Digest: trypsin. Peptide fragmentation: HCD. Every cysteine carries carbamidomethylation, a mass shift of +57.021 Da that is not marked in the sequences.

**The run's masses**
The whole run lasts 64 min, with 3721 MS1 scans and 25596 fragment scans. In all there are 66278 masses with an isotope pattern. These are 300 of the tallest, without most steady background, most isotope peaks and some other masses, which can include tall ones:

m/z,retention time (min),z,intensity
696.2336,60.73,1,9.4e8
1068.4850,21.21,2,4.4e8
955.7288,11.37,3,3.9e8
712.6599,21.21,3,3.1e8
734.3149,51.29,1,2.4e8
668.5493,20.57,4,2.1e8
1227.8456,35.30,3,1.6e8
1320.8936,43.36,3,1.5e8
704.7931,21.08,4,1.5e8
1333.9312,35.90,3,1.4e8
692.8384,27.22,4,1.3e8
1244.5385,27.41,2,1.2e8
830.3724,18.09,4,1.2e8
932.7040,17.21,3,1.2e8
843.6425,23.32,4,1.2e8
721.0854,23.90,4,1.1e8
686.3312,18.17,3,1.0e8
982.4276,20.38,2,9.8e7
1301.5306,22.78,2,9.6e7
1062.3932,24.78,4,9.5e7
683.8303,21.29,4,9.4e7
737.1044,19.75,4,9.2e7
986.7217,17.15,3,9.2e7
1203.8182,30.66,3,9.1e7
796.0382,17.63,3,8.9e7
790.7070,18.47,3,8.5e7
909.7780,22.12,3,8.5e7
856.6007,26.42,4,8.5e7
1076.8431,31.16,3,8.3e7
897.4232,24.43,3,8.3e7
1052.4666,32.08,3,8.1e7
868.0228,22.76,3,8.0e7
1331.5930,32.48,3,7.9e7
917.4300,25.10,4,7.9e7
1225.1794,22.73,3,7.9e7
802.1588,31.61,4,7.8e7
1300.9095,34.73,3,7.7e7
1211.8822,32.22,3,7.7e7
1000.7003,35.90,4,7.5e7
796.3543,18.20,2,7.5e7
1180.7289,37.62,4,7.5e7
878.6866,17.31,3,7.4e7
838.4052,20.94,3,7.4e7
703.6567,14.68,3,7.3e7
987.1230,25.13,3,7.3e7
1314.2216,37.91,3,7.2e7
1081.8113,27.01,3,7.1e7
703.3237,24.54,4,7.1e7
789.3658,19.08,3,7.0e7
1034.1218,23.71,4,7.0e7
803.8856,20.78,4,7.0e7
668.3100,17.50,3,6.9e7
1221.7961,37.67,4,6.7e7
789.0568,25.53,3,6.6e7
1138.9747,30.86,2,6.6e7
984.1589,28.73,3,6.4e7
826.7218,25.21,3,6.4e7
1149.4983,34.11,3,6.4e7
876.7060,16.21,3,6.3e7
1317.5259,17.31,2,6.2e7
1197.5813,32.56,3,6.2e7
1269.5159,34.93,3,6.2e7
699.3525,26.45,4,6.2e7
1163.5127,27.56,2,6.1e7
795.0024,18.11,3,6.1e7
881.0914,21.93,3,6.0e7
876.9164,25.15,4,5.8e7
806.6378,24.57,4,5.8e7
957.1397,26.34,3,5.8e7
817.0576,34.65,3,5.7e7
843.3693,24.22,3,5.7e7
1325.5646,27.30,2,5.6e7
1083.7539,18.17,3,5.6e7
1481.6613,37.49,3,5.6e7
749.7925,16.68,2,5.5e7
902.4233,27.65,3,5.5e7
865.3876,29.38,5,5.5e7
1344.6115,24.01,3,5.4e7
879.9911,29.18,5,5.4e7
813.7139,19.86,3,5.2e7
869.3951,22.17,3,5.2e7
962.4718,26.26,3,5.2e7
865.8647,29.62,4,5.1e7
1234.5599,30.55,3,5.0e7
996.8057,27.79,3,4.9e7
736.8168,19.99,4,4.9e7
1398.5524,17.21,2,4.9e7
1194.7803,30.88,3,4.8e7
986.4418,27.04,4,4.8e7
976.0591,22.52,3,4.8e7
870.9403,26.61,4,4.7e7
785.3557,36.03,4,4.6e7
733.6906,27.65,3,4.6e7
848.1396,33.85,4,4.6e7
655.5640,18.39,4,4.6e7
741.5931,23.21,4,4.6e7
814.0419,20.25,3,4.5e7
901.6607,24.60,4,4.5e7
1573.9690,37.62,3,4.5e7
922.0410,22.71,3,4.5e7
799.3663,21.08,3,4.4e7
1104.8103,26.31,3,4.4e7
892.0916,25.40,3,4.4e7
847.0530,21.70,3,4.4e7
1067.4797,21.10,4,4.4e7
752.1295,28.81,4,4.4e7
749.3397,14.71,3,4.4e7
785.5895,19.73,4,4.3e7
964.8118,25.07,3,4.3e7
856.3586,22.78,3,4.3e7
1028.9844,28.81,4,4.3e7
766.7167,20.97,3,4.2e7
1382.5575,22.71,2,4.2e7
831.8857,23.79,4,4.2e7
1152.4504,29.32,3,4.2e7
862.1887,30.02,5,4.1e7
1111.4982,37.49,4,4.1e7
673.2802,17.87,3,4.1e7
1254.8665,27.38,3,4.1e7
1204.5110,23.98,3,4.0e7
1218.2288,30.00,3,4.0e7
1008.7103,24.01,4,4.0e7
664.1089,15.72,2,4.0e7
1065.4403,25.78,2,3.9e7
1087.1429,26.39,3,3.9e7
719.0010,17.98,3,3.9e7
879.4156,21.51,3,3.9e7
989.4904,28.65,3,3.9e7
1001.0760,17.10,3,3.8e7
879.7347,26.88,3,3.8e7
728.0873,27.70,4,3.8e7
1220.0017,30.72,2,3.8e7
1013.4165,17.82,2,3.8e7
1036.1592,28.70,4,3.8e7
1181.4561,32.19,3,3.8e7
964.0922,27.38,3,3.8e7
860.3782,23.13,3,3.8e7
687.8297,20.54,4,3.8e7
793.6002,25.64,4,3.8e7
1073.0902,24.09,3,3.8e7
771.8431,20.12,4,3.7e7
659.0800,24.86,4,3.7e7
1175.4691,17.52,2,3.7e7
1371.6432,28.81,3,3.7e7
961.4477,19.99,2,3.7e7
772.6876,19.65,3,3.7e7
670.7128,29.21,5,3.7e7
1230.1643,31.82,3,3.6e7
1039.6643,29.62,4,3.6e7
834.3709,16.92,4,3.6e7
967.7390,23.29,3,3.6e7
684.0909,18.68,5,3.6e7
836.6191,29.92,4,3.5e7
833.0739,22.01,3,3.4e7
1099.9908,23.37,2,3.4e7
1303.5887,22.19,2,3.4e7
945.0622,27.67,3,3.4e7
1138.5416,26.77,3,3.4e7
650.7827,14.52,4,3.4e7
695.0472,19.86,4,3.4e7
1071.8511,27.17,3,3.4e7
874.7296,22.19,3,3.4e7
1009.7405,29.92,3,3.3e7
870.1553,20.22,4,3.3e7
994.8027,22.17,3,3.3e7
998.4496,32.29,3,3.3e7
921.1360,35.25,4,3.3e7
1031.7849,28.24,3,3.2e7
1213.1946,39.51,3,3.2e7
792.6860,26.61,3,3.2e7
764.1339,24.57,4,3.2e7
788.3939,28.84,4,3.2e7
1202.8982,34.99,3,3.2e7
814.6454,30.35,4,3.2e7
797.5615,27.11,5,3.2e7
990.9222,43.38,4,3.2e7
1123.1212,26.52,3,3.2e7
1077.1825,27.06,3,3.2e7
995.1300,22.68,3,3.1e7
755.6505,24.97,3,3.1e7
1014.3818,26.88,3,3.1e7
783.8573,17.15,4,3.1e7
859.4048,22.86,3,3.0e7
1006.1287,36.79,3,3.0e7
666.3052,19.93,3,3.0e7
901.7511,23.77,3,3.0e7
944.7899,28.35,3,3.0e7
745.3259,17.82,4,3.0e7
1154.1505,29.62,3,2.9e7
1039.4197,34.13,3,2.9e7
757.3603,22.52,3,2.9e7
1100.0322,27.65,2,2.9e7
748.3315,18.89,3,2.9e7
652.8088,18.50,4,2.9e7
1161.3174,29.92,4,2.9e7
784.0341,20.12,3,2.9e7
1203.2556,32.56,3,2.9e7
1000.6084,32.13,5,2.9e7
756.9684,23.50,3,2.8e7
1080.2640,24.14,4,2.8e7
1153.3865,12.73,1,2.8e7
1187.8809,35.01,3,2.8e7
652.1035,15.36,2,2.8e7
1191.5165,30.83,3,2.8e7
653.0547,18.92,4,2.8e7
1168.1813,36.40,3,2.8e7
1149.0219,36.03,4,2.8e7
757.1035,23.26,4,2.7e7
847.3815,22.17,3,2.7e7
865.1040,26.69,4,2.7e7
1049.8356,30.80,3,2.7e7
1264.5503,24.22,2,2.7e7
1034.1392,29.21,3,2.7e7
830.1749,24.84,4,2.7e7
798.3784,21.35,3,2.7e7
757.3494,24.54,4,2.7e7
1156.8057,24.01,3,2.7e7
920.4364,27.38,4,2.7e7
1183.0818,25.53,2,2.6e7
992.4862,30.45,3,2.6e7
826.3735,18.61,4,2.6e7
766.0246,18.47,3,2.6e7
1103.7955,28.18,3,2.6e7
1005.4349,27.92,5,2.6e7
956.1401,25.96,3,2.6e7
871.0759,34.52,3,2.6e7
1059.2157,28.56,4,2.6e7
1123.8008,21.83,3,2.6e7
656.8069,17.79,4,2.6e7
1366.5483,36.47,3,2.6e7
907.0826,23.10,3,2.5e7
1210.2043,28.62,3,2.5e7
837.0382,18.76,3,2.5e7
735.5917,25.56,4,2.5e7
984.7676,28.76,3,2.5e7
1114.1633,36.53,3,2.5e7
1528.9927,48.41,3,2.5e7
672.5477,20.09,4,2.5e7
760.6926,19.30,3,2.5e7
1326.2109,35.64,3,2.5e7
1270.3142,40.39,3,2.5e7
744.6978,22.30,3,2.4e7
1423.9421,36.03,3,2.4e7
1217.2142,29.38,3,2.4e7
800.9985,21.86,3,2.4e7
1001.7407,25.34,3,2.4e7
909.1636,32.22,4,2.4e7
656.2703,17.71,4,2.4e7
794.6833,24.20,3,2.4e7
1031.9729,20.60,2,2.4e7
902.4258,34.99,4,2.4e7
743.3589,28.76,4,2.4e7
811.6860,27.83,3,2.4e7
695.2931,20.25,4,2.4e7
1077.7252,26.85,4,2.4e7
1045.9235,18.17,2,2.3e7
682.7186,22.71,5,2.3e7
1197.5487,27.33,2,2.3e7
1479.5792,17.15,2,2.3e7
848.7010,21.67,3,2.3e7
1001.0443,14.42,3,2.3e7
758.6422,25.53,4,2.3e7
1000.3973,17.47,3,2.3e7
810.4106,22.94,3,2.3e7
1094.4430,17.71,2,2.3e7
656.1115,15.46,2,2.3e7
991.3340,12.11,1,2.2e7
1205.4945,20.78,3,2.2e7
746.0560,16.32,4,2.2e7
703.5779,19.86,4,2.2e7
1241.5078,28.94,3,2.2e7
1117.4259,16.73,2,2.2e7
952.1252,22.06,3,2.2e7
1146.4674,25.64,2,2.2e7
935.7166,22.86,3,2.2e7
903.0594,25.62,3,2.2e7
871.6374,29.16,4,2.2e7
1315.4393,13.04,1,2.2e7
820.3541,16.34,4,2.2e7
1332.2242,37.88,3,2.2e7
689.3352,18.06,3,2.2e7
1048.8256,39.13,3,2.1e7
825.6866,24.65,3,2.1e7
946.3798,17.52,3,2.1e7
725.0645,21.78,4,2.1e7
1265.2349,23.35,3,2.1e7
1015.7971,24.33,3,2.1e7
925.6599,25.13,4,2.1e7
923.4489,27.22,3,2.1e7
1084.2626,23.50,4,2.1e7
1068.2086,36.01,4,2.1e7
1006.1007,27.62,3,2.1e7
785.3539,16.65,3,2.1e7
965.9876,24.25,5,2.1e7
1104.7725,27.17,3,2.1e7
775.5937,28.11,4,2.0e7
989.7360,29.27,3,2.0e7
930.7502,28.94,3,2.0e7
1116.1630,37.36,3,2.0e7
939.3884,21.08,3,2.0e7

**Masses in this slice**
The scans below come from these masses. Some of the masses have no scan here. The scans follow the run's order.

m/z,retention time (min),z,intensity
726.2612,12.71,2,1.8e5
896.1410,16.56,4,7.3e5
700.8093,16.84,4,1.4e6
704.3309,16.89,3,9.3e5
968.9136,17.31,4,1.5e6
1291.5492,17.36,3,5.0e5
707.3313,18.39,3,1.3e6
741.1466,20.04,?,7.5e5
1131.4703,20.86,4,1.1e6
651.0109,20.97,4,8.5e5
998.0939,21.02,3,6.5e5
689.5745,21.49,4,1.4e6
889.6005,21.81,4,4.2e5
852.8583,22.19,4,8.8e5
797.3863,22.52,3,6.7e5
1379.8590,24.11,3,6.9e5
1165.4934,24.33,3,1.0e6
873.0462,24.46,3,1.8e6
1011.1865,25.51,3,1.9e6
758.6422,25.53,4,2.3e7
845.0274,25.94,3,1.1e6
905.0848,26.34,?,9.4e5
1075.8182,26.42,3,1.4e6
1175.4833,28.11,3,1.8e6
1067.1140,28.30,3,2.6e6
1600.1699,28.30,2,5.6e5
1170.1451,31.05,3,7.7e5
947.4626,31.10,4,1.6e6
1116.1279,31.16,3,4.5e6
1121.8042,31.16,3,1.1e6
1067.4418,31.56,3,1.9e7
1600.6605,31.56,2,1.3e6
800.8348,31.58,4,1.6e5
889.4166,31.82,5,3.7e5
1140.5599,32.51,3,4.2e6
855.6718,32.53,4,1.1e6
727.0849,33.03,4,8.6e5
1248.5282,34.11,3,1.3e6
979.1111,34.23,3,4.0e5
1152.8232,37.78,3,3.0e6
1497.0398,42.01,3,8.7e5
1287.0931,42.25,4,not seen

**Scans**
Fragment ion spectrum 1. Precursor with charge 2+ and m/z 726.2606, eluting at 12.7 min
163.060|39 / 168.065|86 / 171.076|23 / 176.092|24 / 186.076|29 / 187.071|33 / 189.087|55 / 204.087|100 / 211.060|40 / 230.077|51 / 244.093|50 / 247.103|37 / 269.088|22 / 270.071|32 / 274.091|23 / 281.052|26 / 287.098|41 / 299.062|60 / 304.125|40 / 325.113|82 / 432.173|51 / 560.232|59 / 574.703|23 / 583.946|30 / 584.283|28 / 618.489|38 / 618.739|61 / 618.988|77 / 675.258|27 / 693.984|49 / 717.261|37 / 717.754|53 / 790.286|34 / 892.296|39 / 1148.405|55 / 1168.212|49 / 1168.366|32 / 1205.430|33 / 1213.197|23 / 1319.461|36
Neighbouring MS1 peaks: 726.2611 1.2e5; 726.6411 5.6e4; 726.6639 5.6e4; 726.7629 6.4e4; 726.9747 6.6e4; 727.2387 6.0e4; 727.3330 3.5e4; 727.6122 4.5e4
Proposed sequence: TSDQQDDDGGEGNN
Estimated confidence: near certain
Peak identities:
247.10: y2 +NN
304.13: y3 +G
892.30: y9
189.09: b2 +TS
432.17: b4 +DQ
560.23: b5 +Q
675.26: b6 +D
790.29: b7 +D
1148.41: b11
1205.43: b12 +G
1319.46: b13 +N
230.08: y2-NH3
287.10: y3-NH3
171.08: b2-H2O
717.26: p-H2O 2+
717.75: p-NH3 2+
244.09: int GGE

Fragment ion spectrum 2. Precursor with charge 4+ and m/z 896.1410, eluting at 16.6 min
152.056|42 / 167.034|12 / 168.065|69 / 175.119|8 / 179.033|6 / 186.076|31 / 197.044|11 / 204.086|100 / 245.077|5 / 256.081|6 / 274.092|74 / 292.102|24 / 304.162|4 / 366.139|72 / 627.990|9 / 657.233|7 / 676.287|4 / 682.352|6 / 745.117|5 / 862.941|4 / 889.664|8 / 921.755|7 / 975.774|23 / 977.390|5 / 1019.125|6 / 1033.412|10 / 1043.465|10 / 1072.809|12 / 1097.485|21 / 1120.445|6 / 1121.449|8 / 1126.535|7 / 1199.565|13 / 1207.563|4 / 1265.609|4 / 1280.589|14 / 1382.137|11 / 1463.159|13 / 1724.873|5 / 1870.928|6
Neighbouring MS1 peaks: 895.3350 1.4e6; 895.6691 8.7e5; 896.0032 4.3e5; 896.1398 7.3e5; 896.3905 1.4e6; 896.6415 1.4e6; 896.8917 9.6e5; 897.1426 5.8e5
Proposed sequence: KKPN(HexNAc4Hex5Fuc1NeuAc1)ATAEPTPPDR
Estimated confidence: very likely
Peak identities:
175.12: y1 +R
682.35: y6
1265.61: y12
168.07: HexNAc-2H2O
186.08: HexNAc-H2O
204.09: HexNAc
274.09: NeuAc-H2O
292.10: NeuAc
366.14: HexHexNAc
657.23: HexHexNAcNeuAc
862.94: Y1 2+
1126.54: Y4 2+
1207.56: Y5 2+
1724.87: Y1
1870.93: Y1+Fuc

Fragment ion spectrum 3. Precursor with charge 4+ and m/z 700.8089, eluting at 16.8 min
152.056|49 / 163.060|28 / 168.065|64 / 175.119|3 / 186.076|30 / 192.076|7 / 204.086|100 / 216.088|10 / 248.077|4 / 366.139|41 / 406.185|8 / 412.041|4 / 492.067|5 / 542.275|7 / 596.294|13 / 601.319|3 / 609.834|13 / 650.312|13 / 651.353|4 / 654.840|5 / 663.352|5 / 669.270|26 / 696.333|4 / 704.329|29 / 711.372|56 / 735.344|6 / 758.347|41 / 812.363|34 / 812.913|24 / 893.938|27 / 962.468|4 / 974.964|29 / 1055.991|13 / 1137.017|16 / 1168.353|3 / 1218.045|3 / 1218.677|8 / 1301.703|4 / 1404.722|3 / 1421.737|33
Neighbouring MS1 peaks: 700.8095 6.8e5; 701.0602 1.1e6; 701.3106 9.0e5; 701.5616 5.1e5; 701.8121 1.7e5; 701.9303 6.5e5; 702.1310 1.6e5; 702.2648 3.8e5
Proposed sequence: KKN(HexNAc3Hex6)ITLDCAR
Estimated confidence: very likely
Peak identities:
175.12: y1 +R
406.19: y3 +CA
735.34: y6 +TLD
962.47: y8 +NI
168.07: HexNAc-2H2O
186.08: HexNAc-H2O
204.09: HexNAc
366.14: HexHexNAc
542.28: Y2 3+
596.29: Y3 3+
609.83: Y0 2+
650.31: Y4 3+
704.33: Y5 3+
711.37: Y1 2+
812.91: Y2 2+
893.94: Y3 2+
974.96: Y4 2+
1055.99: Y5 2+
1218.68: Y0
1421.74: Y1

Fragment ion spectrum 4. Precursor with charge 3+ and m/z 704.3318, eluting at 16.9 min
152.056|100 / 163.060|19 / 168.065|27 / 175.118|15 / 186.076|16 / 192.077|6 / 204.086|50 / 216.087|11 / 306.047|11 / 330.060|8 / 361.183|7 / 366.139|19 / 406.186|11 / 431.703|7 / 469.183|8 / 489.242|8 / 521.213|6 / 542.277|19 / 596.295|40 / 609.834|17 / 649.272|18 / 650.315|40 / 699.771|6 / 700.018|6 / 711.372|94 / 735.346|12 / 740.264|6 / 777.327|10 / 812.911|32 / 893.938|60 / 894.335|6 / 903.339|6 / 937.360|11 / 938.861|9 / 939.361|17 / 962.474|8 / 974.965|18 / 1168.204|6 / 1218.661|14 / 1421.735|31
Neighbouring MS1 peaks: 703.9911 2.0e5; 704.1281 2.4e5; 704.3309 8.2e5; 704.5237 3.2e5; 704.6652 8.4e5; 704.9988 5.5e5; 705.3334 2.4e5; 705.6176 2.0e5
Proposed sequence: KKN(HexNAc2Hex3)ITLDCAR
Estimated confidence: very likely
Peak identities:
175.12: y1 +R
406.19: y3 +CA
521.21: y4 +D
735.35: y6 +TL
962.47: y8 +NI
168.07: HexNAc-2H2O
186.08: HexNAc-H2O
204.09: HexNAc
366.14: HexHexNAc
542.28: Y2 3+
596.30: Y3 3+
609.83: Y0 2+
650.32: Y4 3+
711.37: Y1 2+
812.91: Y2 2+
893.94: Y3 2+
974.97: Y4 2+
1218.66: Y0
1421.74: Y1

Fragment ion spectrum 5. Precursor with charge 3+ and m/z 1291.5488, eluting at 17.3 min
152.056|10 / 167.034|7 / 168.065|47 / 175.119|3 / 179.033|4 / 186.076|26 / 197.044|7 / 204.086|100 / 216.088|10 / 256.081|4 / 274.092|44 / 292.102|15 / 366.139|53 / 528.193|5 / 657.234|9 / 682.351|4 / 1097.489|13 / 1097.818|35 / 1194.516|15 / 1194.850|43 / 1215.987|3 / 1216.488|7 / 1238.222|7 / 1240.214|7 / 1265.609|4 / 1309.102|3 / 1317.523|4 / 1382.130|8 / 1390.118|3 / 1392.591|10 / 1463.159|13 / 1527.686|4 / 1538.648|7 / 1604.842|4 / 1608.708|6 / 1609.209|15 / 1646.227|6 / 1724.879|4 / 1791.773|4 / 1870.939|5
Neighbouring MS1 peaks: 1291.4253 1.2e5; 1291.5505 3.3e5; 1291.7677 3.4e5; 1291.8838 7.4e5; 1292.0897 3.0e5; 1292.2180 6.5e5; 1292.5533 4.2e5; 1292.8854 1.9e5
Proposed sequence: KKPN(HexNAc4Hex5Fuc1NeuAc2)ATAEPTPPDR
Estimated confidence: very likely
Peak identities:
175.12: y1 +R
682.35: y6
1265.61: y12
168.07: HexNAc-2H2O
186.08: HexNAc-H2O
204.09: HexNAc
274.09: NeuAc-H2O
292.10: NeuAc
366.14: HexHexNAc
528.19: Hex2HexNAc
657.23: HexHexNAcNeuAc
1724.88: Y1
1870.94: Y1+Fuc

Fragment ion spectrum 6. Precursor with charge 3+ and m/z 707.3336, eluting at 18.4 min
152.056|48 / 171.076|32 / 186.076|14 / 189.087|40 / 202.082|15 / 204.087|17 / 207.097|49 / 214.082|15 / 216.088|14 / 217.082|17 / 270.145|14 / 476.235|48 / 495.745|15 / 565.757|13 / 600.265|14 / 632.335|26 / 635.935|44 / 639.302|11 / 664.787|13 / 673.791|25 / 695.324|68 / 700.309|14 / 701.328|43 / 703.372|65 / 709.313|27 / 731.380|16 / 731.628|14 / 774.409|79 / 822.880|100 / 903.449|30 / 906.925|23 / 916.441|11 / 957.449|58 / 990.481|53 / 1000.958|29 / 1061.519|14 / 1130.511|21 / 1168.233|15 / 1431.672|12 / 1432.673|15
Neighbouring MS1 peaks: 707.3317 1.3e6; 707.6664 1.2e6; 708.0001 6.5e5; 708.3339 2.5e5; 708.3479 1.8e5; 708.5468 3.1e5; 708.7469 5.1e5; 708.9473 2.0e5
Proposed sequence: GSSGGSGAKPSDAASEAARPATST
Estimated confidence: near certain
Peak identities:
207.10: y2 +ST
476.24: y5 +PAT
632.34: y6 +R
703.37: y7 +A
774.41: y8 +A
903.45: y9 +E
990.48: y10 +S
495.75: y10 2+
1061.52: y11 +A
1431.67: y15
916.44: y20 2+
1130.51: b14
565.76: b14 2+
673.79: b16 2+ +SE
709.31: b17 2+ +A
822.88: b19 2+ +AR
906.93: b21 2+ +PA
957.45: b22 2+ +T
1000.96: b23 2+ +S
189.09: y2-H2O
214.08: b3-H2O
600.27: b15-H2O 2+
664.79: b16-H2O 2+
700.31: b17-H2O 2+
701.33: p-H2O 3+
202.08: int SGG
217.08: int SE
270.15: int PAT
1432.67: y15 iso1

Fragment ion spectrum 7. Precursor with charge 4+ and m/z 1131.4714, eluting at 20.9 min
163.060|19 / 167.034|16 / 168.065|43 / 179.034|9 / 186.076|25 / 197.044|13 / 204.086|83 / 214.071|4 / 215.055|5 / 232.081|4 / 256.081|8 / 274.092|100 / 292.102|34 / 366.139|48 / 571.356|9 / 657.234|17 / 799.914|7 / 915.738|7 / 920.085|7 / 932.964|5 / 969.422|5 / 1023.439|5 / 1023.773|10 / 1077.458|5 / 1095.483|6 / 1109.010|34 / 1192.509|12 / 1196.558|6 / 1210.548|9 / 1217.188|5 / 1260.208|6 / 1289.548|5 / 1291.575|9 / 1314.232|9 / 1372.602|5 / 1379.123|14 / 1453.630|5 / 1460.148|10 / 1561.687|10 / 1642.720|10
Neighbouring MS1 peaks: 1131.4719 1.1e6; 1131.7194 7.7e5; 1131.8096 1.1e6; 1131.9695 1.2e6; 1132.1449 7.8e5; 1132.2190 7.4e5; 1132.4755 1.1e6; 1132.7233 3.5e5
Proposed sequence: no peptide assigned

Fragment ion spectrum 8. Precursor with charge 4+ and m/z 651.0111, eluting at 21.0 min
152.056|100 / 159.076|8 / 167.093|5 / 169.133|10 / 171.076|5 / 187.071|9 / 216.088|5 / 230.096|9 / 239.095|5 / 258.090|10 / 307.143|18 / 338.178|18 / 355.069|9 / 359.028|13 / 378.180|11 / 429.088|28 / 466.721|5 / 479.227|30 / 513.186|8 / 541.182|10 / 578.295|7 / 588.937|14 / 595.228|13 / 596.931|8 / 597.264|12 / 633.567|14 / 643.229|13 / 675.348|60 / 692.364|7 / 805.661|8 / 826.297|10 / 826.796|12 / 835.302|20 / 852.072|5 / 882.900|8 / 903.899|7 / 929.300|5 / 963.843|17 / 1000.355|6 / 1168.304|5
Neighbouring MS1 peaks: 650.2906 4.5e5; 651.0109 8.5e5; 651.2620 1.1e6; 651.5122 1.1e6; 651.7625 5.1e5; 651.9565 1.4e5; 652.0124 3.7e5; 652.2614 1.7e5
Proposed sequence: ADCGHPCMAPCHTSSPCPVTACK
Estimated confidence: very likely
Peak identities:
307.14: y2 +CK
378.18: y3 +A
479.23: y4 +T
578.30: y5 +V
675.35: y6 +P
338.18: y6 2+
466.72: y8 2+ +PC
805.66: y21 3+
187.07: b2 +AD
541.18: b5 +CGH
929.30: b8 +PCM
835.30: b15 2+
963.84: b17 2+ +PC
826.30: b15-H2O 2+
159.08: a2
513.19: a5
230.10: int PC-CO
258.09: int PC
826.80: b15-H2O 2+ iso1

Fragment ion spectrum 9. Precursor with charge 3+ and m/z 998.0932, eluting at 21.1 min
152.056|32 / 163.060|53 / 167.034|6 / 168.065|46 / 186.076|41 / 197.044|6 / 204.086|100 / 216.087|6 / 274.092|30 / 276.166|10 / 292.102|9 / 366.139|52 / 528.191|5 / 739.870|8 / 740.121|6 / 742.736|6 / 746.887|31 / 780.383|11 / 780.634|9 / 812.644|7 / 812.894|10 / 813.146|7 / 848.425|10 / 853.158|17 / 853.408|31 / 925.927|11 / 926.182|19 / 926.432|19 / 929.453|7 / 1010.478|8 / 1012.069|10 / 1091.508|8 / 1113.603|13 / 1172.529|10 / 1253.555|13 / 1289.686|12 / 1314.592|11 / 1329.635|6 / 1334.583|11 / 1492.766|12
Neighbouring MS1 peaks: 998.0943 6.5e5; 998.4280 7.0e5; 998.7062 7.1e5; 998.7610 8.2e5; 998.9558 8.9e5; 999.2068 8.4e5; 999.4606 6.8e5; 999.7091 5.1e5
Proposed sequence: no confident match

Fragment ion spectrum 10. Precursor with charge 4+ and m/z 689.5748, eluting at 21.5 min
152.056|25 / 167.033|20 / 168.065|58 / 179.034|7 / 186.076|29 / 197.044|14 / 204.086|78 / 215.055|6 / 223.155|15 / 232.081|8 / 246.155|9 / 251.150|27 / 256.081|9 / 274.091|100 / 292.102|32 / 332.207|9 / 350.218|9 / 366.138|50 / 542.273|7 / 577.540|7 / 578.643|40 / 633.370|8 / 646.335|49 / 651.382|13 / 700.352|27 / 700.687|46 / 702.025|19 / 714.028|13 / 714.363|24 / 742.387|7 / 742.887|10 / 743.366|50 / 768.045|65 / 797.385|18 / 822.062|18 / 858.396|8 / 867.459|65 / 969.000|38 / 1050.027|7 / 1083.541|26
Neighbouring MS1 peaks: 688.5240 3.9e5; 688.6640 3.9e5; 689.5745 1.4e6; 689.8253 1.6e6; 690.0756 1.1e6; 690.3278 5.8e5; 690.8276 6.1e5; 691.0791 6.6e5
Proposed sequence: HLVTTVPKDPEAAEAR with O-linked sugar of composition HexNAc2Hex2NeuAc1 (+1021.360 Da) (unlocalised)
Estimated confidence: very likely
Peak identities:
246.16: y2 +AR
743.37: y7
858.40: y8 +D
1083.54: y10 +PK
542.27: y10 2+
742.39: y14 2+
251.15: b2 +HL
350.22: b3 +V
651.38: b6 +TTV
332.21: b3-H2O
633.37: b6-H2O
223.16: a2
168.07: HexNAc-2H2O
186.08: HexNAc-H2O
204.09: HexNAc
274.09: NeuAc-H2O
292.10: NeuAc
366.14: HexHexNAc
578.64: Y0 3+
646.34: Y1 3+
867.46: Y0 2+
969.00: Y1 2+
742.89: y14 2+ iso1

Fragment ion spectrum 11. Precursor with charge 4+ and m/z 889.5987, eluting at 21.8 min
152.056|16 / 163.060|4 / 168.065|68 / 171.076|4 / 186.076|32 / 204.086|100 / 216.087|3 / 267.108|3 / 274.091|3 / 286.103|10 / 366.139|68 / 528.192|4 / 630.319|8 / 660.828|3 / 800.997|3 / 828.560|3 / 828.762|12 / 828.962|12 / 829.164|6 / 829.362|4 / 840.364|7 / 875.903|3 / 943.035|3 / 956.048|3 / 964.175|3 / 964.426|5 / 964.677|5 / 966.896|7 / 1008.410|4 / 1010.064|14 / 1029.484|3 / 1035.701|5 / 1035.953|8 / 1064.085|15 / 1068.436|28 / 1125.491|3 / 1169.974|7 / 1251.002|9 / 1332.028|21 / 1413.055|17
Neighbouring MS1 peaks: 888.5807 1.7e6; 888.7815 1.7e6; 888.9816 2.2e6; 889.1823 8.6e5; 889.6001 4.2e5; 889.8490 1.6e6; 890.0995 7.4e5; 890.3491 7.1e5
Proposed sequence: unidentified

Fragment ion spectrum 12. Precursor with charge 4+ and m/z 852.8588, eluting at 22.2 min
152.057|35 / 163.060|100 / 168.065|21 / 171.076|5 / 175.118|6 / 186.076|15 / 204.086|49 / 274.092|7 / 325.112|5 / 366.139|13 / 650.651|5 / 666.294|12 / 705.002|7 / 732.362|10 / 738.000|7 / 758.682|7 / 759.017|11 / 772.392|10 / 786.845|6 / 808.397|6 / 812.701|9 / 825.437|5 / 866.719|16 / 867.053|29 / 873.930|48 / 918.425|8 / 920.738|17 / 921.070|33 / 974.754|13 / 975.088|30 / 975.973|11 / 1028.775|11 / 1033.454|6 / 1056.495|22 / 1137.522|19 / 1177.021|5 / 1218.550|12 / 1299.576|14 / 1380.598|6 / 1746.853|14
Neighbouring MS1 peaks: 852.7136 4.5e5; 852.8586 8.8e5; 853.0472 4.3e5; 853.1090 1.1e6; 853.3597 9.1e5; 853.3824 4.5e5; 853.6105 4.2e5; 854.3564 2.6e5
Proposed sequence: unassigned

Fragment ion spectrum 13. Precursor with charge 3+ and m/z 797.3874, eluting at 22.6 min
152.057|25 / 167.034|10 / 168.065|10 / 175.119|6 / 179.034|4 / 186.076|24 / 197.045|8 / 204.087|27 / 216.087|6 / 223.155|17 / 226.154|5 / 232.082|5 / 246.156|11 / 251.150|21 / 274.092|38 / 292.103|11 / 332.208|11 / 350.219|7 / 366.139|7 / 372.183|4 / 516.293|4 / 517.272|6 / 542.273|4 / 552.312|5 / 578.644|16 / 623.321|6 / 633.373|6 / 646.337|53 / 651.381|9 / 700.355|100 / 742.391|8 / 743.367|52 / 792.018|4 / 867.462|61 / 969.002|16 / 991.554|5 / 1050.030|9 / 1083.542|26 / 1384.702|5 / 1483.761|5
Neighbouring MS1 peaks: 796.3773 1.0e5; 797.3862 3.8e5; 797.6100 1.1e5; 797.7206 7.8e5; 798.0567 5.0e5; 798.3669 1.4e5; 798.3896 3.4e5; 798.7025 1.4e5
Proposed sequence: HLVTTVPKDPEAAEAR plus O-linked sugar of composition HexNAc1Hex1NeuAc1 (+656.228 Da), site not determined
Estimated confidence: very likely
Peak identities:
175.12: y1 +R
246.16: y2 +A
517.27: y5 +AAE
743.37: y7 +PE
372.18: y7 2+
1083.54: y10 +PKD
542.27: y10 2+
1384.70: y13 +TTV
1483.76: y14 +V
742.39: y14 2+
251.15: b2 +HL
350.22: b3 +V
552.31: b5 +TT
651.38: b6 +V
991.55: b9 +PKD
332.21: b3-H2O
633.37: b6-H2O
223.16: a2
168.07: HexNAc-2H2O
186.08: HexNAc-H2O
204.09: HexNAc
274.09: NeuAc-H2O
292.10: NeuAc
366.14: HexHexNAc
578.64: Y0 3+
646.34: Y1 3+
867.46: Y0 2+
969.00: Y1 2+
226.15: int PK

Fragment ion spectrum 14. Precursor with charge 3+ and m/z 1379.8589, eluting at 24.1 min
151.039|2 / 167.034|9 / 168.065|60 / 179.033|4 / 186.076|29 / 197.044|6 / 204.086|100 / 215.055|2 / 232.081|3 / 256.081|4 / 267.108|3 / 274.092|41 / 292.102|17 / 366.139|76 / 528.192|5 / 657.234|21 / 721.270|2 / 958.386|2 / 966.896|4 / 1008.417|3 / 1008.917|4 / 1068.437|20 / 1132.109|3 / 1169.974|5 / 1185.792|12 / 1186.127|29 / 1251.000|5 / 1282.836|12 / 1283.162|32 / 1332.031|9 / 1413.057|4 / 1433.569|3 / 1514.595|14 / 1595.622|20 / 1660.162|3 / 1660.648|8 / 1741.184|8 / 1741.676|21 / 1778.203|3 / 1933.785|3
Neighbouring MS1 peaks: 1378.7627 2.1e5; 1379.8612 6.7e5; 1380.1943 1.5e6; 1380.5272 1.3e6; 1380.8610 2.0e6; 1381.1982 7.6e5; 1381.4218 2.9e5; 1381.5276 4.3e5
Proposed sequence: none found

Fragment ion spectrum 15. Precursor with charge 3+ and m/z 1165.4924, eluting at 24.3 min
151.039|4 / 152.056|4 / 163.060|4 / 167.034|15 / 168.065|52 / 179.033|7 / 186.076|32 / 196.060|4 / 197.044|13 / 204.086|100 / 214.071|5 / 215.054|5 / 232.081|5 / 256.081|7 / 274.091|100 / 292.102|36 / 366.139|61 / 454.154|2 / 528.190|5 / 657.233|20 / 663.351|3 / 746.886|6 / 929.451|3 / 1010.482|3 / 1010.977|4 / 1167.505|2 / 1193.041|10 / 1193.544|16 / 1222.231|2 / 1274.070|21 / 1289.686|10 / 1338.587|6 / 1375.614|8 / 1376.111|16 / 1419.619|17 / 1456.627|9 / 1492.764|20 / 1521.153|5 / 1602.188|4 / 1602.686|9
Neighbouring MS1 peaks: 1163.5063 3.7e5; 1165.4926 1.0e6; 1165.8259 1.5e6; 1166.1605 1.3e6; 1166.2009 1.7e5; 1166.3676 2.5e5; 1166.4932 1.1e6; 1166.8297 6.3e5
Proposed sequence: unidentified

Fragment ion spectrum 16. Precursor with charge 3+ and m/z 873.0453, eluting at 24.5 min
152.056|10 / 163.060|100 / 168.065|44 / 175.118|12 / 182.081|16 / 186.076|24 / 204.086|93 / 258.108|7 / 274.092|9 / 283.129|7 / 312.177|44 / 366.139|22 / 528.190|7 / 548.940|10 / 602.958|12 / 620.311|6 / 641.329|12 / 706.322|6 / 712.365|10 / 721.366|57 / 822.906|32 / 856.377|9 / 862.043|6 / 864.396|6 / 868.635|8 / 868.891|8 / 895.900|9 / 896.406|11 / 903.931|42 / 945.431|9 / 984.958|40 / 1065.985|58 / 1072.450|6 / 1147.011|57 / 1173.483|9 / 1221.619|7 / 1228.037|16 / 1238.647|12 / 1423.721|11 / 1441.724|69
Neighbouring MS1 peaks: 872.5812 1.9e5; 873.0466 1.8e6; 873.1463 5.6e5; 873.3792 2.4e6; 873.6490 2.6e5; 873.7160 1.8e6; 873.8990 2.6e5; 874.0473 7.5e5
Proposed sequence: EQIN(HexNAc2Hex6)ITLDHR
Estimated confidence: very likely
Peak identities:
175.12: y1 +R
312.18: y2 +H
641.33: y5 +TLD
258.11: b2 +EQ
168.07: HexNAc-2H2O
186.08: HexNAc-H2O
204.09: HexNAc
366.14: HexHexNAc
528.19: Hex2HexNAc
548.94: Y2 3+
602.96: Y3 3+
721.37: Y1 2+
822.91: Y2 2+
903.93: Y3 2+
984.96: Y4 2+
1065.99: Y5 2+
1238.65: Y0
1441.72: Y1

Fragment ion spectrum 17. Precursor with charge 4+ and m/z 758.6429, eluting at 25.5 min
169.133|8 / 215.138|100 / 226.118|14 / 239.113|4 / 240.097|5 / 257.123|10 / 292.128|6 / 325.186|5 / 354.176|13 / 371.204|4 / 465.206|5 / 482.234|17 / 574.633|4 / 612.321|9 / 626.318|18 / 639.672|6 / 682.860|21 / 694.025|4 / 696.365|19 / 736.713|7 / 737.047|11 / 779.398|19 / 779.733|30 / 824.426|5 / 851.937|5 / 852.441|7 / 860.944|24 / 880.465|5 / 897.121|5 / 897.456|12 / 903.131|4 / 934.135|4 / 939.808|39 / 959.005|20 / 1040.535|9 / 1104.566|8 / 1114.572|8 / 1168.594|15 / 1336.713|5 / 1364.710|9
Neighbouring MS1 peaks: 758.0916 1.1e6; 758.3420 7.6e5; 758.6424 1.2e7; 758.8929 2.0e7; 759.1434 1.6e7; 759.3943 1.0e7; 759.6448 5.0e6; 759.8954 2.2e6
Proposed sequence: RPLEQQQPHHIPTSAPVYQQPQQQPV
Estimated confidence: very likely
Peak identities:
215.14: y2 +PV
696.37: y6
824.43: y7 +Q
880.47: b7
1114.57: b9 +PH
626.32: b10 2+ +H
1364.71: b11 +I
682.86: b11 2+
860.94: b15 2+
959.01: b17 2+ +PV
639.67: b17 3+
1040.54: b18 2+ +Y
694.03: b18 3+
1104.57: b19 2+ +Q
736.71: b19 3+
1168.59: b20 2+ +Q
779.40: b20 3+
897.12: b23 3+ +PQQ
939.81: b24 3+ +Q
325.19: y3-H2O
851.94: b15-H2O 2+
1336.71: a11
226.12: int QP
257.12: int QQ
292.13: int YQ
354.18: int QQP
482.23: int QQQP
737.05: b19 3+ iso1
779.73: b20 3+ iso1
852.44: b15-H2O 2+ iso1
897.46: b23 3+ iso1

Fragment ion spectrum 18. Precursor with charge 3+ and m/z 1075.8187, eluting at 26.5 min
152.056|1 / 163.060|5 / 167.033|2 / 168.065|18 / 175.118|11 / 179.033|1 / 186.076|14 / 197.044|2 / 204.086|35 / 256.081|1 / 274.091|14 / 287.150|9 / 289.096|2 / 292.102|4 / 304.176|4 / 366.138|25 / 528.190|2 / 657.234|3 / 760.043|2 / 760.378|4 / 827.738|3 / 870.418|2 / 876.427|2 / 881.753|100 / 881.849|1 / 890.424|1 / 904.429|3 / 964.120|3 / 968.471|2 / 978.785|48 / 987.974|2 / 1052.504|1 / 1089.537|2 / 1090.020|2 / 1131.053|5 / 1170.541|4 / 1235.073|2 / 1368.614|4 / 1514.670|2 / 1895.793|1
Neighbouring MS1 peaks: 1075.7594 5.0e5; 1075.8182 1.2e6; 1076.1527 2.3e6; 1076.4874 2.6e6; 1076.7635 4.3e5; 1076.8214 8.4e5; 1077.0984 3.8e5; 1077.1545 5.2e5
Proposed sequence: unidentified

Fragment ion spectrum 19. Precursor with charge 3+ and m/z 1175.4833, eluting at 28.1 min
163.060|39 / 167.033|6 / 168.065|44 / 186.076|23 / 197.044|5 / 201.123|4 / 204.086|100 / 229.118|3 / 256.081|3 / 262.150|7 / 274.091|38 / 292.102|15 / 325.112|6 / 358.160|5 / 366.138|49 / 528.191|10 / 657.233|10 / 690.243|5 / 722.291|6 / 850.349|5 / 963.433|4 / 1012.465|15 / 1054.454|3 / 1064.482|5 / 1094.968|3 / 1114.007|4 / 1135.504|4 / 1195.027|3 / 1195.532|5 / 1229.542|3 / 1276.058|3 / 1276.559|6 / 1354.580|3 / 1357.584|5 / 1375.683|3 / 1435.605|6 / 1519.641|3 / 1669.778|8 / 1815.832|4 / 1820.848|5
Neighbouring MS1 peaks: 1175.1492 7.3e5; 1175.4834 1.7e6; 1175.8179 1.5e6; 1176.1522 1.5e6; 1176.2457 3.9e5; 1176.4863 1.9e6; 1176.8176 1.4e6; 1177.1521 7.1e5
Proposed sequence: DLEITNATLQSEEDSR plus an N-glycan near 1703 Da; its composition is open, taking the precursor as the M+1 isotope peak
Estimated confidence: very likely
Peak identities:
262.15: y2 +SR
722.29: y6
850.35: y7 +Q
963.43: y8 +L
1064.48: y9 +T
229.12: b2 +DL
358.16: b3 +E
201.12: a2
168.07: HexNAc-2H2O
186.08: HexNAc-H2O
204.09: HexNAc
366.14: HexHexNAc
528.19: Hex2HexNAc
1012.47: Y1 2+
1114.01: Y2 2+
1195.03: Y3 2+
1276.06: Y4 2+
1820.85: Y0
1195.53: Y3 2+ iso1
1276.56: Y4 2+ iso1

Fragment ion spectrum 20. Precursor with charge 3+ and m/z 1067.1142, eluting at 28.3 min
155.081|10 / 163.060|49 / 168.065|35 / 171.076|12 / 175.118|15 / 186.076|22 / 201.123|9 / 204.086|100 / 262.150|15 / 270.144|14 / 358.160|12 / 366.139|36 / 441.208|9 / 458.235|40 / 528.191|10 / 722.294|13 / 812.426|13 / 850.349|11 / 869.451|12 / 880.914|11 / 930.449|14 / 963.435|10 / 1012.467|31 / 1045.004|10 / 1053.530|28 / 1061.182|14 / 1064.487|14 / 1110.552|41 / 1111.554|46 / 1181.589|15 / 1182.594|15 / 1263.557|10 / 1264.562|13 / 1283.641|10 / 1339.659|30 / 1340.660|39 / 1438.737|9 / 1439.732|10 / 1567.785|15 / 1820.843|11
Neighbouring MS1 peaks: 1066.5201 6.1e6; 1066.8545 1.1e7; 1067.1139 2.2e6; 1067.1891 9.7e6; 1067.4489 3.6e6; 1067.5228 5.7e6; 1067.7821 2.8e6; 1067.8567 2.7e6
Proposed sequence: DLEITN(HexNAc2Hex6)ATLQSEEDSR
Estimated confidence: very likely
Peak identities:
175.12: y1 +R
262.15: y2 +S
722.29: y6
850.35: y7 +Q
963.44: y8 +L
1064.49: y9 +T
358.16: b3 +DLE
201.12: a2
168.07: HexNAc-2H2O
186.08: HexNAc-H2O
204.09: HexNAc
366.14: HexHexNAc
528.19: Hex2HexNAc
1012.47: Y1 2+
1820.84: Y0

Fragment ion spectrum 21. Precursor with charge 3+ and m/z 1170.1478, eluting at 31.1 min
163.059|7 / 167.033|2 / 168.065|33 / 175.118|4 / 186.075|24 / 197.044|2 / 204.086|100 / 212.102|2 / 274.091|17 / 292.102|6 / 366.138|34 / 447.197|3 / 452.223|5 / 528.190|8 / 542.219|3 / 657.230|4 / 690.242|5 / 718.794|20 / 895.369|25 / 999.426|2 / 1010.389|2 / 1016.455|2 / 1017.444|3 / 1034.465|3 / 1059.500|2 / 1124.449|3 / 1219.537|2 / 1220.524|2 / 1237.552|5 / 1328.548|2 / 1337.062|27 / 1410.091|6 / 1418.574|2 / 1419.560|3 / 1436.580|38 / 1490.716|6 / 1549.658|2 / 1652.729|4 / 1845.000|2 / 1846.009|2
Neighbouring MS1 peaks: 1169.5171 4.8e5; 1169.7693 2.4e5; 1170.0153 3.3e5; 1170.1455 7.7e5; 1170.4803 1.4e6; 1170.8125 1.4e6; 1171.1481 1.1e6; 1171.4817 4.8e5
Proposed sequence: NFNASWNSIPNTNDPCADNYR plus an N-glycan near 1038 Da; its composition is open
Estimated confidence: very likely
Peak identities:
175.12: y1 +R
452.22: y3 +NY
895.37: y7
1010.39: y8 +D
1436.58: y12
718.79: y12 2+
1549.66: y13 +I
447.20: b4
1034.47: b9
1418.57: y12-H2O
1419.56: y12-NH3
1016.46: b9-H2O
1017.44: b9-NH3
168.07: HexNAc-2H2O
186.08: HexNAc-H2O
204.09: HexNAc
366.14: HexHexNAc
528.19: Hex2HexNAc
1337.06: Y1 2+
1410.09: Y1+Fuc 2+
212.10: int PN
542.22: int PNTND

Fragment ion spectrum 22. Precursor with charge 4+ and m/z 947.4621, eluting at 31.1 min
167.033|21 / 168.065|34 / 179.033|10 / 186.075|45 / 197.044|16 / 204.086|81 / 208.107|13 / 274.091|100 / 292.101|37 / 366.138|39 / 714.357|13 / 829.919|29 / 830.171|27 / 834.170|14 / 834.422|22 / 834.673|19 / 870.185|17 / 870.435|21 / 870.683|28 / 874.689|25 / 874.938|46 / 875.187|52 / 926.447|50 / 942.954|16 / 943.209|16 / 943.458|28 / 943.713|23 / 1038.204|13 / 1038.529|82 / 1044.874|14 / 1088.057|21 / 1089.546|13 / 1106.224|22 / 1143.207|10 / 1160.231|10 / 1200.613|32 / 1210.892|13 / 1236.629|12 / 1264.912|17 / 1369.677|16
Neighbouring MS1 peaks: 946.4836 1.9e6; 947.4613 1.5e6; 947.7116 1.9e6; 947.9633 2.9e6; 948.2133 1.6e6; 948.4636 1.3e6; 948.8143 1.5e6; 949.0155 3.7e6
Proposed sequence: no reliable match

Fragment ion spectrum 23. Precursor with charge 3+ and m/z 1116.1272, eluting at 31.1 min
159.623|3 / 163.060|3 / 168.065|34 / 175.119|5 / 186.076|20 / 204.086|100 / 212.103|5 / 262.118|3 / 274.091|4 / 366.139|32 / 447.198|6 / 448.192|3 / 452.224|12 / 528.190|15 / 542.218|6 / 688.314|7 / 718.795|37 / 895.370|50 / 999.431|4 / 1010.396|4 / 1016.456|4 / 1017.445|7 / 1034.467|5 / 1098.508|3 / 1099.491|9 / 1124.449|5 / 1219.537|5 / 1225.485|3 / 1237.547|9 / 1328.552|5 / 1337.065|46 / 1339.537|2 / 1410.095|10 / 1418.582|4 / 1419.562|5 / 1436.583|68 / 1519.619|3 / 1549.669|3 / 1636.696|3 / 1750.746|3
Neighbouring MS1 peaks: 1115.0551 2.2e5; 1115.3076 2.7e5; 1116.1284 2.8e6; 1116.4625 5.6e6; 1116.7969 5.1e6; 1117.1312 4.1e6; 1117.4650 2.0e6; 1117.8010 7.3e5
Proposed sequence: NFNASWNSIPNTNDPCADNYR, glycosylated (about 876 Da of glycan, composition uncertain)
Estimated confidence: very likely
Peak identities:
175.12: y1 +R
452.22: y3 +NY
895.37: y7
448.19: y7 2+
1010.40: y8 +D
1124.45: y9 +N
1225.49: y10 +T
1339.54: y11 +N
1436.58: y12 +P
718.80: y12 2+
1549.67: y13 +I
1636.70: y14 +S
1750.75: y15 +N
262.12: b2 +NF
447.20: b4 +NA
1034.47: b9
1418.58: y12-H2O
1419.56: y12-NH3
1016.46: b9-H2O
1017.45: b9-NH3
168.07: HexNAc-2H2O
186.08: HexNAc-H2O
204.09: HexNAc
366.14: HexHexNAc
528.19: Hex2HexNAc
1337.07: Y1 2+
1410.10: Y1+Fuc 2+
1519.62: Y3 2+
212.10: int PN
542.22: int PNTND

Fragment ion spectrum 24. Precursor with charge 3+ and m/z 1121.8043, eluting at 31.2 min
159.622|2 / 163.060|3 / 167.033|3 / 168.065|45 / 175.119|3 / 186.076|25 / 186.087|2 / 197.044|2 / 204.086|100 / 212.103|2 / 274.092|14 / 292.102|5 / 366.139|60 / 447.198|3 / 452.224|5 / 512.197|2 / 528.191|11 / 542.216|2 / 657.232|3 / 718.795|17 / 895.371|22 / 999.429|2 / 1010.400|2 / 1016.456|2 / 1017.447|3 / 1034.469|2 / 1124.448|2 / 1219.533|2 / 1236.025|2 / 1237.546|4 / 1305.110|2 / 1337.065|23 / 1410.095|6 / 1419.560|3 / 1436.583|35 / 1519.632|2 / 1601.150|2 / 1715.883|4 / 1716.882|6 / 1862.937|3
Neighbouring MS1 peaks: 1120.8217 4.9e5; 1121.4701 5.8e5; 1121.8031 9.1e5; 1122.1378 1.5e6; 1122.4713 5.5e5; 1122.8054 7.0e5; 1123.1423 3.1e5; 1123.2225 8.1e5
Proposed sequence: NFNASWNSIPNTNDPCADNYR plus an N-glycan near 892 Da; its composition is open, taking the precursor as the M+1 isotope peak
Estimated confidence: very likely
Peak identities:
175.12: y1 +R
452.22: y3 +NY
895.37: y7
1010.40: y8 +D
1124.45: y9 +N
1436.58: y12 +PNT
718.80: y12 2+
447.20: b4
1034.47: b9
1419.56: y12-NH3
1016.46: b9-H2O
1017.45: b9-NH3
168.07: HexNAc-2H2O
186.08: HexNAc-H2O
204.09: HexNAc
366.14: HexHexNAc
528.19: Hex2HexNAc
1337.07: Y1 2+
1519.63: Y3 2+
186.09: int NA
212.10: int PN
542.22: int PNTND

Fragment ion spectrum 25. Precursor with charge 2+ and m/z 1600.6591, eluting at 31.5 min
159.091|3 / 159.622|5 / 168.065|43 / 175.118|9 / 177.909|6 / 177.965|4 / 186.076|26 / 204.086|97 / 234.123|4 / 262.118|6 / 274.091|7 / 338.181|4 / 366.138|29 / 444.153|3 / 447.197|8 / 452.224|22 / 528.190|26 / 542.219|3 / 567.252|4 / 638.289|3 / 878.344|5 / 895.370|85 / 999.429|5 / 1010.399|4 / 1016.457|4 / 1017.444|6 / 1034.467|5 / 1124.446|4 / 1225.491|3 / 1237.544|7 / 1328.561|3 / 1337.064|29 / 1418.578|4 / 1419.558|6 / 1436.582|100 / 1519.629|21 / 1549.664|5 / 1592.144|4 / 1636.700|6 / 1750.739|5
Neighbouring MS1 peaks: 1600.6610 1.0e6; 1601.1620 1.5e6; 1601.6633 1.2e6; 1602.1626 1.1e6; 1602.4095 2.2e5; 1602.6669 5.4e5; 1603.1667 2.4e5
Proposed sequence: NFNASWNSIPNTNDPCADNYR with an N-glycan of about 730 Da, composition not settled
Estimated confidence: very likely
Peak identities:
175.12: y1 +R
338.18: y2 +Y
452.22: y3 +N
567.25: y4 +D
638.29: y5 +A
895.37: y7 +PC
1010.40: y8 +D
1124.45: y9 +N
1225.49: y10 +T
1436.58: y12 +PN
1549.66: y13 +I
1636.70: y14 +S
1750.74: y15 +N
262.12: b2 +NF
447.20: b4 +NA
1034.47: b9
878.34: y7-NH3
1418.58: y12-H2O
1419.56: y12-NH3
1016.46: b9-H2O
1017.44: b9-NH3
234.12: a2
168.07: HexNAc-2H2O
186.08: HexNAc-H2O
204.09: HexNAc
366.14: HexHexNAc
528.19: Hex2HexNAc
1337.06: Y1 2+
1519.63: Y3 2+
444.15: int DPCA
542.22: int PNTND
159.09: W immonium

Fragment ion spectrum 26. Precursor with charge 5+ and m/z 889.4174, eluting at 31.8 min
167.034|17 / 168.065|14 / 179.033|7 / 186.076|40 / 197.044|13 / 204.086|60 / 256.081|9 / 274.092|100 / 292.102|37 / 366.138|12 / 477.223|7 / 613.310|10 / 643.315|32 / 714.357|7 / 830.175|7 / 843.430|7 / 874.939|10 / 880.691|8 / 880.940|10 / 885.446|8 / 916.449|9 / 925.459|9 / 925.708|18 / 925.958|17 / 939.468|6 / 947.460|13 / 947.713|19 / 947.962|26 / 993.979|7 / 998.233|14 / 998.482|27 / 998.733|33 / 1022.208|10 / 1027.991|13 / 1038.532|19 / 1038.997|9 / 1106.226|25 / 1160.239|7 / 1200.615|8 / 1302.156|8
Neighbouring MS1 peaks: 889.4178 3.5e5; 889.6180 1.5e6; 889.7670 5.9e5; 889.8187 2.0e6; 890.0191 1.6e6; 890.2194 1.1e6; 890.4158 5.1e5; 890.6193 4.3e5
Proposed sequence: unknown

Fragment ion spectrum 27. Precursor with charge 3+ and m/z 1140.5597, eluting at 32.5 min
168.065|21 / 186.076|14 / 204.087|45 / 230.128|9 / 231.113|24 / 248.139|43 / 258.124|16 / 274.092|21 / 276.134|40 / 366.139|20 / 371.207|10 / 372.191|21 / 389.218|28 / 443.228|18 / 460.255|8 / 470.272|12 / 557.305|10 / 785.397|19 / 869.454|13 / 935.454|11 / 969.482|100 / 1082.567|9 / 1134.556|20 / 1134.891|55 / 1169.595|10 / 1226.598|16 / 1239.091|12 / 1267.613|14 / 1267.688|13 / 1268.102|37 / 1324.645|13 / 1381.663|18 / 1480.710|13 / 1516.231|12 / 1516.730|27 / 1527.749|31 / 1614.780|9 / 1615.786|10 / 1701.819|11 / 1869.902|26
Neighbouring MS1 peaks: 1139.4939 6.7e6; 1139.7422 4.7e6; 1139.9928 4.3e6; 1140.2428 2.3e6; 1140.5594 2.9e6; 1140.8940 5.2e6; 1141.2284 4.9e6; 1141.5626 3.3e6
Proposed sequence: QFIAAQNLGPASGHGTPASSPSSSSLPSPMSPTPR
Estimated confidence: very likely
Peak identities:
470.27: y4
557.31: y5 +S
785.40: y7 +PM
969.48: y9 +PS
1082.57: y10 +L
1169.60: y11 +S
1527.75: y15
1614.78: y16 +S
1701.82: y17 +S
1869.90: y19 +PA
935.45: y19 2+
1239.09: y26 2+
1480.71: y31 2+
1516.23: y32 2+ +A
276.13: b2 +QF
389.22: b3 +I
460.26: b4 +A
258.12: b2-H2O
371.21: b3-H2O
372.19: b3-NH3
443.23: b4-NH3
869.45: b8-NH3
248.14: a2
1134.56: p-H2O 3+
1134.89: p-NH3 3+
1516.73: y32 2+ iso1
1615.79: y16 iso1

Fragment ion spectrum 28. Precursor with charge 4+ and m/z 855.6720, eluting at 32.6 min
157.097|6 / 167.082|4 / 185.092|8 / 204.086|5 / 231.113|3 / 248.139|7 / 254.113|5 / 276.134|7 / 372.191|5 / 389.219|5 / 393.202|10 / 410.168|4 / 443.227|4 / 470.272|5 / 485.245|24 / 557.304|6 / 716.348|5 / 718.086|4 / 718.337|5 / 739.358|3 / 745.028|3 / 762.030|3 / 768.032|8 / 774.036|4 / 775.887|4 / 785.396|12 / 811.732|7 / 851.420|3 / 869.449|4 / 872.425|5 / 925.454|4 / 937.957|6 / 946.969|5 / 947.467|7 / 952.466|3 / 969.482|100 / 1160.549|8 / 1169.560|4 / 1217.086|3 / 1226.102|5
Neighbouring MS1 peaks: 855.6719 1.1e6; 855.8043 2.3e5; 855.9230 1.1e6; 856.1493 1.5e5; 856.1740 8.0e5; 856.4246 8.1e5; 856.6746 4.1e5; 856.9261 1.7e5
The same neutral mass as scan 27, in a different charge state and at about the same time. Recurring here: that scan's b2, b3, y4, y5, y7 and y9.
Proposed sequence: QFIAAQNLGPASGHGTPASSPSSSSLPSPMSPTPR
Estimated confidence: very likely
Peak identities:
470.27: y4
557.30: y5 +S
785.40: y7 +PM
393.20: y7 2+
872.43: y8 +S
969.48: y9 +P
485.25: y9 2+
276.13: b2 +QF
389.22: b3 +I
775.89: b16 2+
946.97: b20 2+
1169.56: b25 2+
1226.10: b26 2+ +L
952.47: y9-NH3
372.19: b3-NH3
443.23: b4-NH3
869.45: b8-NH3
937.96: b20-H2O 2+
1160.55: b25-H2O 2+
1217.09: b26-H2O 2+
248.14: a2
157.10: int SP-CO
167.08: int SP-H2O
185.09: int SP
947.47: b20 2+ iso1

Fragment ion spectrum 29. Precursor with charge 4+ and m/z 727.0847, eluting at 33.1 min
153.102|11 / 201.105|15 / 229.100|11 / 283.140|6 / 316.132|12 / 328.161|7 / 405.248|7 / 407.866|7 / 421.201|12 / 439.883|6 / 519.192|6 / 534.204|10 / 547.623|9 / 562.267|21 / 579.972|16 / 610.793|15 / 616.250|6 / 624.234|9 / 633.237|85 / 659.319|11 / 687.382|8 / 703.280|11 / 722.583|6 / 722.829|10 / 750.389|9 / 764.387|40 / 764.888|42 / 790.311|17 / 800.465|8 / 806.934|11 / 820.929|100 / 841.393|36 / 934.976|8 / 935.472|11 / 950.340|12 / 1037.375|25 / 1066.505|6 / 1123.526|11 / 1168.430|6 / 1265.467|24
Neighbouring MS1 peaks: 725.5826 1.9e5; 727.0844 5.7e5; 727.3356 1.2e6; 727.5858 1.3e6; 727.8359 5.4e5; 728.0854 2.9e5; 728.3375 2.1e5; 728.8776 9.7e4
Proposed sequence: DHSHGPPLPQGPPPLLPMSCSSCQHAT
Estimated confidence: near certain
Peak identities:
328.16: y3 +HAT
616.25: y5 +CQ
703.28: y6 +S
790.31: y7 +S
950.34: y8 +C
1037.38: y9 +S
519.19: y9 2+
1265.47: y11 +PM
633.24: y11 2+
534.20: b5
316.13: b6 2+ +P
841.39: b8 +PL
421.20: b8 2+
1066.51: b10 +PQ
1123.53: b11 +G
562.27: b11 2+
610.79: b12 2+ +P
659.32: b13 2+ +P
439.88: b13 3+
764.39: b15 2+ +PL
820.93: b16 2+ +L
547.62: b16 3+
579.97: b17 3+ +P
934.98: b18 2+ +M
624.23: y11-H2O 2+
722.58: p-H2O 4+
722.83: p-NH3 4+
201.11: int PM-CO
229.10: int PM
283.14: int PQG
405.25: int PPLP
764.89: b15 2+ iso1
935.47: b18 2+ iso1

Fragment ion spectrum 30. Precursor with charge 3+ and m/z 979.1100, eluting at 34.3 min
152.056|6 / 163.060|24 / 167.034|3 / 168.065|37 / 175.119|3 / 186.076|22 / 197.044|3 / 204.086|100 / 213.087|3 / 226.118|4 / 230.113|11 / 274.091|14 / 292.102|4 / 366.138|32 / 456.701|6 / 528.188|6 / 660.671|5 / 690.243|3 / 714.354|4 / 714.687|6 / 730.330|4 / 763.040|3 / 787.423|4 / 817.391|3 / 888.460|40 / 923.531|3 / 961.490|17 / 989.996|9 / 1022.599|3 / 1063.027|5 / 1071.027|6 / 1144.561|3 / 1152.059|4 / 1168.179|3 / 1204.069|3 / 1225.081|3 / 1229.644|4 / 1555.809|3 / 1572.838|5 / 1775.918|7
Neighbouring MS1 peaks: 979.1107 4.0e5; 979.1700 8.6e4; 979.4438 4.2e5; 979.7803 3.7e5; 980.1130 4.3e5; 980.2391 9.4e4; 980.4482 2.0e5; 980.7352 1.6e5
Proposed sequence: unidentified

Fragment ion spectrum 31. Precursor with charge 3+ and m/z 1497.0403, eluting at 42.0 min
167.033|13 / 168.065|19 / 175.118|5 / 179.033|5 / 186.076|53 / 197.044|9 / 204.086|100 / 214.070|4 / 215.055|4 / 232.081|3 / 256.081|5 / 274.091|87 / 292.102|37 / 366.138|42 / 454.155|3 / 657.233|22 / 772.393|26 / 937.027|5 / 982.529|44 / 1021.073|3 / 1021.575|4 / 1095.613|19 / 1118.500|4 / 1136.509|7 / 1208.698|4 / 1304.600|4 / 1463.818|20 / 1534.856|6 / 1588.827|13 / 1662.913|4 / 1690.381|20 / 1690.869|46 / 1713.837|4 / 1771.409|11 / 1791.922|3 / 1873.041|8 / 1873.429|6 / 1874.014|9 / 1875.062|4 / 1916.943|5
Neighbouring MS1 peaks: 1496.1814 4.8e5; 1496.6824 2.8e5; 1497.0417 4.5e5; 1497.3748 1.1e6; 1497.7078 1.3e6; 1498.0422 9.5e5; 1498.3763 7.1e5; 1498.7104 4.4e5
Proposed sequence: no reliable match

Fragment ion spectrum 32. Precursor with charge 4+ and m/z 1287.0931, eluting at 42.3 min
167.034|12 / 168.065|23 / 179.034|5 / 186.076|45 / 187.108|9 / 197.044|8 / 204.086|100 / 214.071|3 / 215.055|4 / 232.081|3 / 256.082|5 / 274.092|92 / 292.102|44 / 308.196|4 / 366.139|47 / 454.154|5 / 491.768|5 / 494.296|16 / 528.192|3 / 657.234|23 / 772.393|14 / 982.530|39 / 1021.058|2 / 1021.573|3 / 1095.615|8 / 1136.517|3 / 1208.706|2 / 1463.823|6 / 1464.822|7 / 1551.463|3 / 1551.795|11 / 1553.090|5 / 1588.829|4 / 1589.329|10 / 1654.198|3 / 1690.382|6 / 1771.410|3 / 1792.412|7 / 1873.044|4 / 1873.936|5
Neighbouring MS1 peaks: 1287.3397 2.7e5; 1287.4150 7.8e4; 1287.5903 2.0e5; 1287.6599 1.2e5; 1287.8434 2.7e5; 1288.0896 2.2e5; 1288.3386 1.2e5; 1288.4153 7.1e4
Proposed sequence: unassigned

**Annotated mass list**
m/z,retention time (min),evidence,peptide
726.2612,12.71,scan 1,TSDQQDDDGGEGNN
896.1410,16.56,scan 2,KKPN(HexNAc4Hex5Fuc1NeuAc1)ATAEPTPPDR
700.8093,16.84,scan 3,KKN(HexNAc3Hex6)ITLDCAR
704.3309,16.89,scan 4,KKN(HexNAc2Hex3)ITLDCAR
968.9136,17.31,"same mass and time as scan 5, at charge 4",KKPN(HexNAc4Hex5Fuc1NeuAc2)ATAEPTPPDR
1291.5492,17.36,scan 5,KKPN(HexNAc4Hex5Fuc1NeuAc2)ATAEPTPPDR
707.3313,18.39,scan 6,GSSGGSGAKPSDAASEAARPATST
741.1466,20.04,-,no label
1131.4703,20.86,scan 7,no label
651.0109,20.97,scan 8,ADCGHPCMAPCHTSSPCPVTACK
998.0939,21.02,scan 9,no label
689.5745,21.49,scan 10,HLVTTVPKDPEAAEAR with O-linked sugar of composition HexNAc2Hex2NeuAc1 (+1021.360 Da); the site is not settled
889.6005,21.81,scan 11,no label
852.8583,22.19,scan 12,no label
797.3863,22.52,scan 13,HLVTTVPKDPEAAEAR with O-linked sugar of composition HexNAc1Hex1NeuAc1 (+656.228 Da) (unlocalised)
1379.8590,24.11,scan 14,no label
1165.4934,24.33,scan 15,no label
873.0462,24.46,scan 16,EQIN(HexNAc2Hex6)ITLDHR
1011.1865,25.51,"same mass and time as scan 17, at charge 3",RPLEQQQPHHIPTSAPVYQQPQQQPV
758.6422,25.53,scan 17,RPLEQQQPHHIPTSAPVYQQPQQQPV
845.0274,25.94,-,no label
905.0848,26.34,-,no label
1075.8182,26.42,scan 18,no label
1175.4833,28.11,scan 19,"DLEITNATLQSEEDSR carrying about 1703 Da of N-glycan of unsettled composition, taking the precursor as the M+1 isotope peak"
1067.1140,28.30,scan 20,DLEITN(HexNAc2Hex6)ATLQSEEDSR
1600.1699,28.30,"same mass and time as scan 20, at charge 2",DLEITN(HexNAc2Hex6)ATLQSEEDSR
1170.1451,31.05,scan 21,NFNASWNSIPNTNDPCADNYR carrying about 1038 Da of N-glycan of unsettled composition
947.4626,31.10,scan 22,no label
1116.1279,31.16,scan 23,NFNASWNSIPNTNDPCADNYR plus an N-glycan near 876 Da; its composition is open
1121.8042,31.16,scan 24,"NFNASWNSIPNTNDPCADNYR plus an N-glycan near 892 Da; its composition is open, taking the precursor as the M+1 isotope peak"
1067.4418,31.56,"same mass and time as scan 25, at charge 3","NFNASWNSIPNTNDPCADNYR with an N-glycan of about 730 Da, composition not settled"
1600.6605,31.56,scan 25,"NFNASWNSIPNTNDPCADNYR with an N-glycan of about 730 Da, composition not settled"
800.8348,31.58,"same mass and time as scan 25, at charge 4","NFNASWNSIPNTNDPCADNYR with an N-glycan of about 730 Da, composition not settled"
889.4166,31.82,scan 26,no label
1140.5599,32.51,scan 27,QFIAAQNLGPASGHGTPASSPSSSSLPSPMSPTPR
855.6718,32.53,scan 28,QFIAAQNLGPASGHGTPASSPSSSSLPSPMSPTPR
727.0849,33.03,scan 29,DHSHGPPLPQGPPPLLPMSCSSCQHAT
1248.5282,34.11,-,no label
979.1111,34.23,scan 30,no label
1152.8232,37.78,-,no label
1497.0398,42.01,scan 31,no label
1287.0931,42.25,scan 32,no label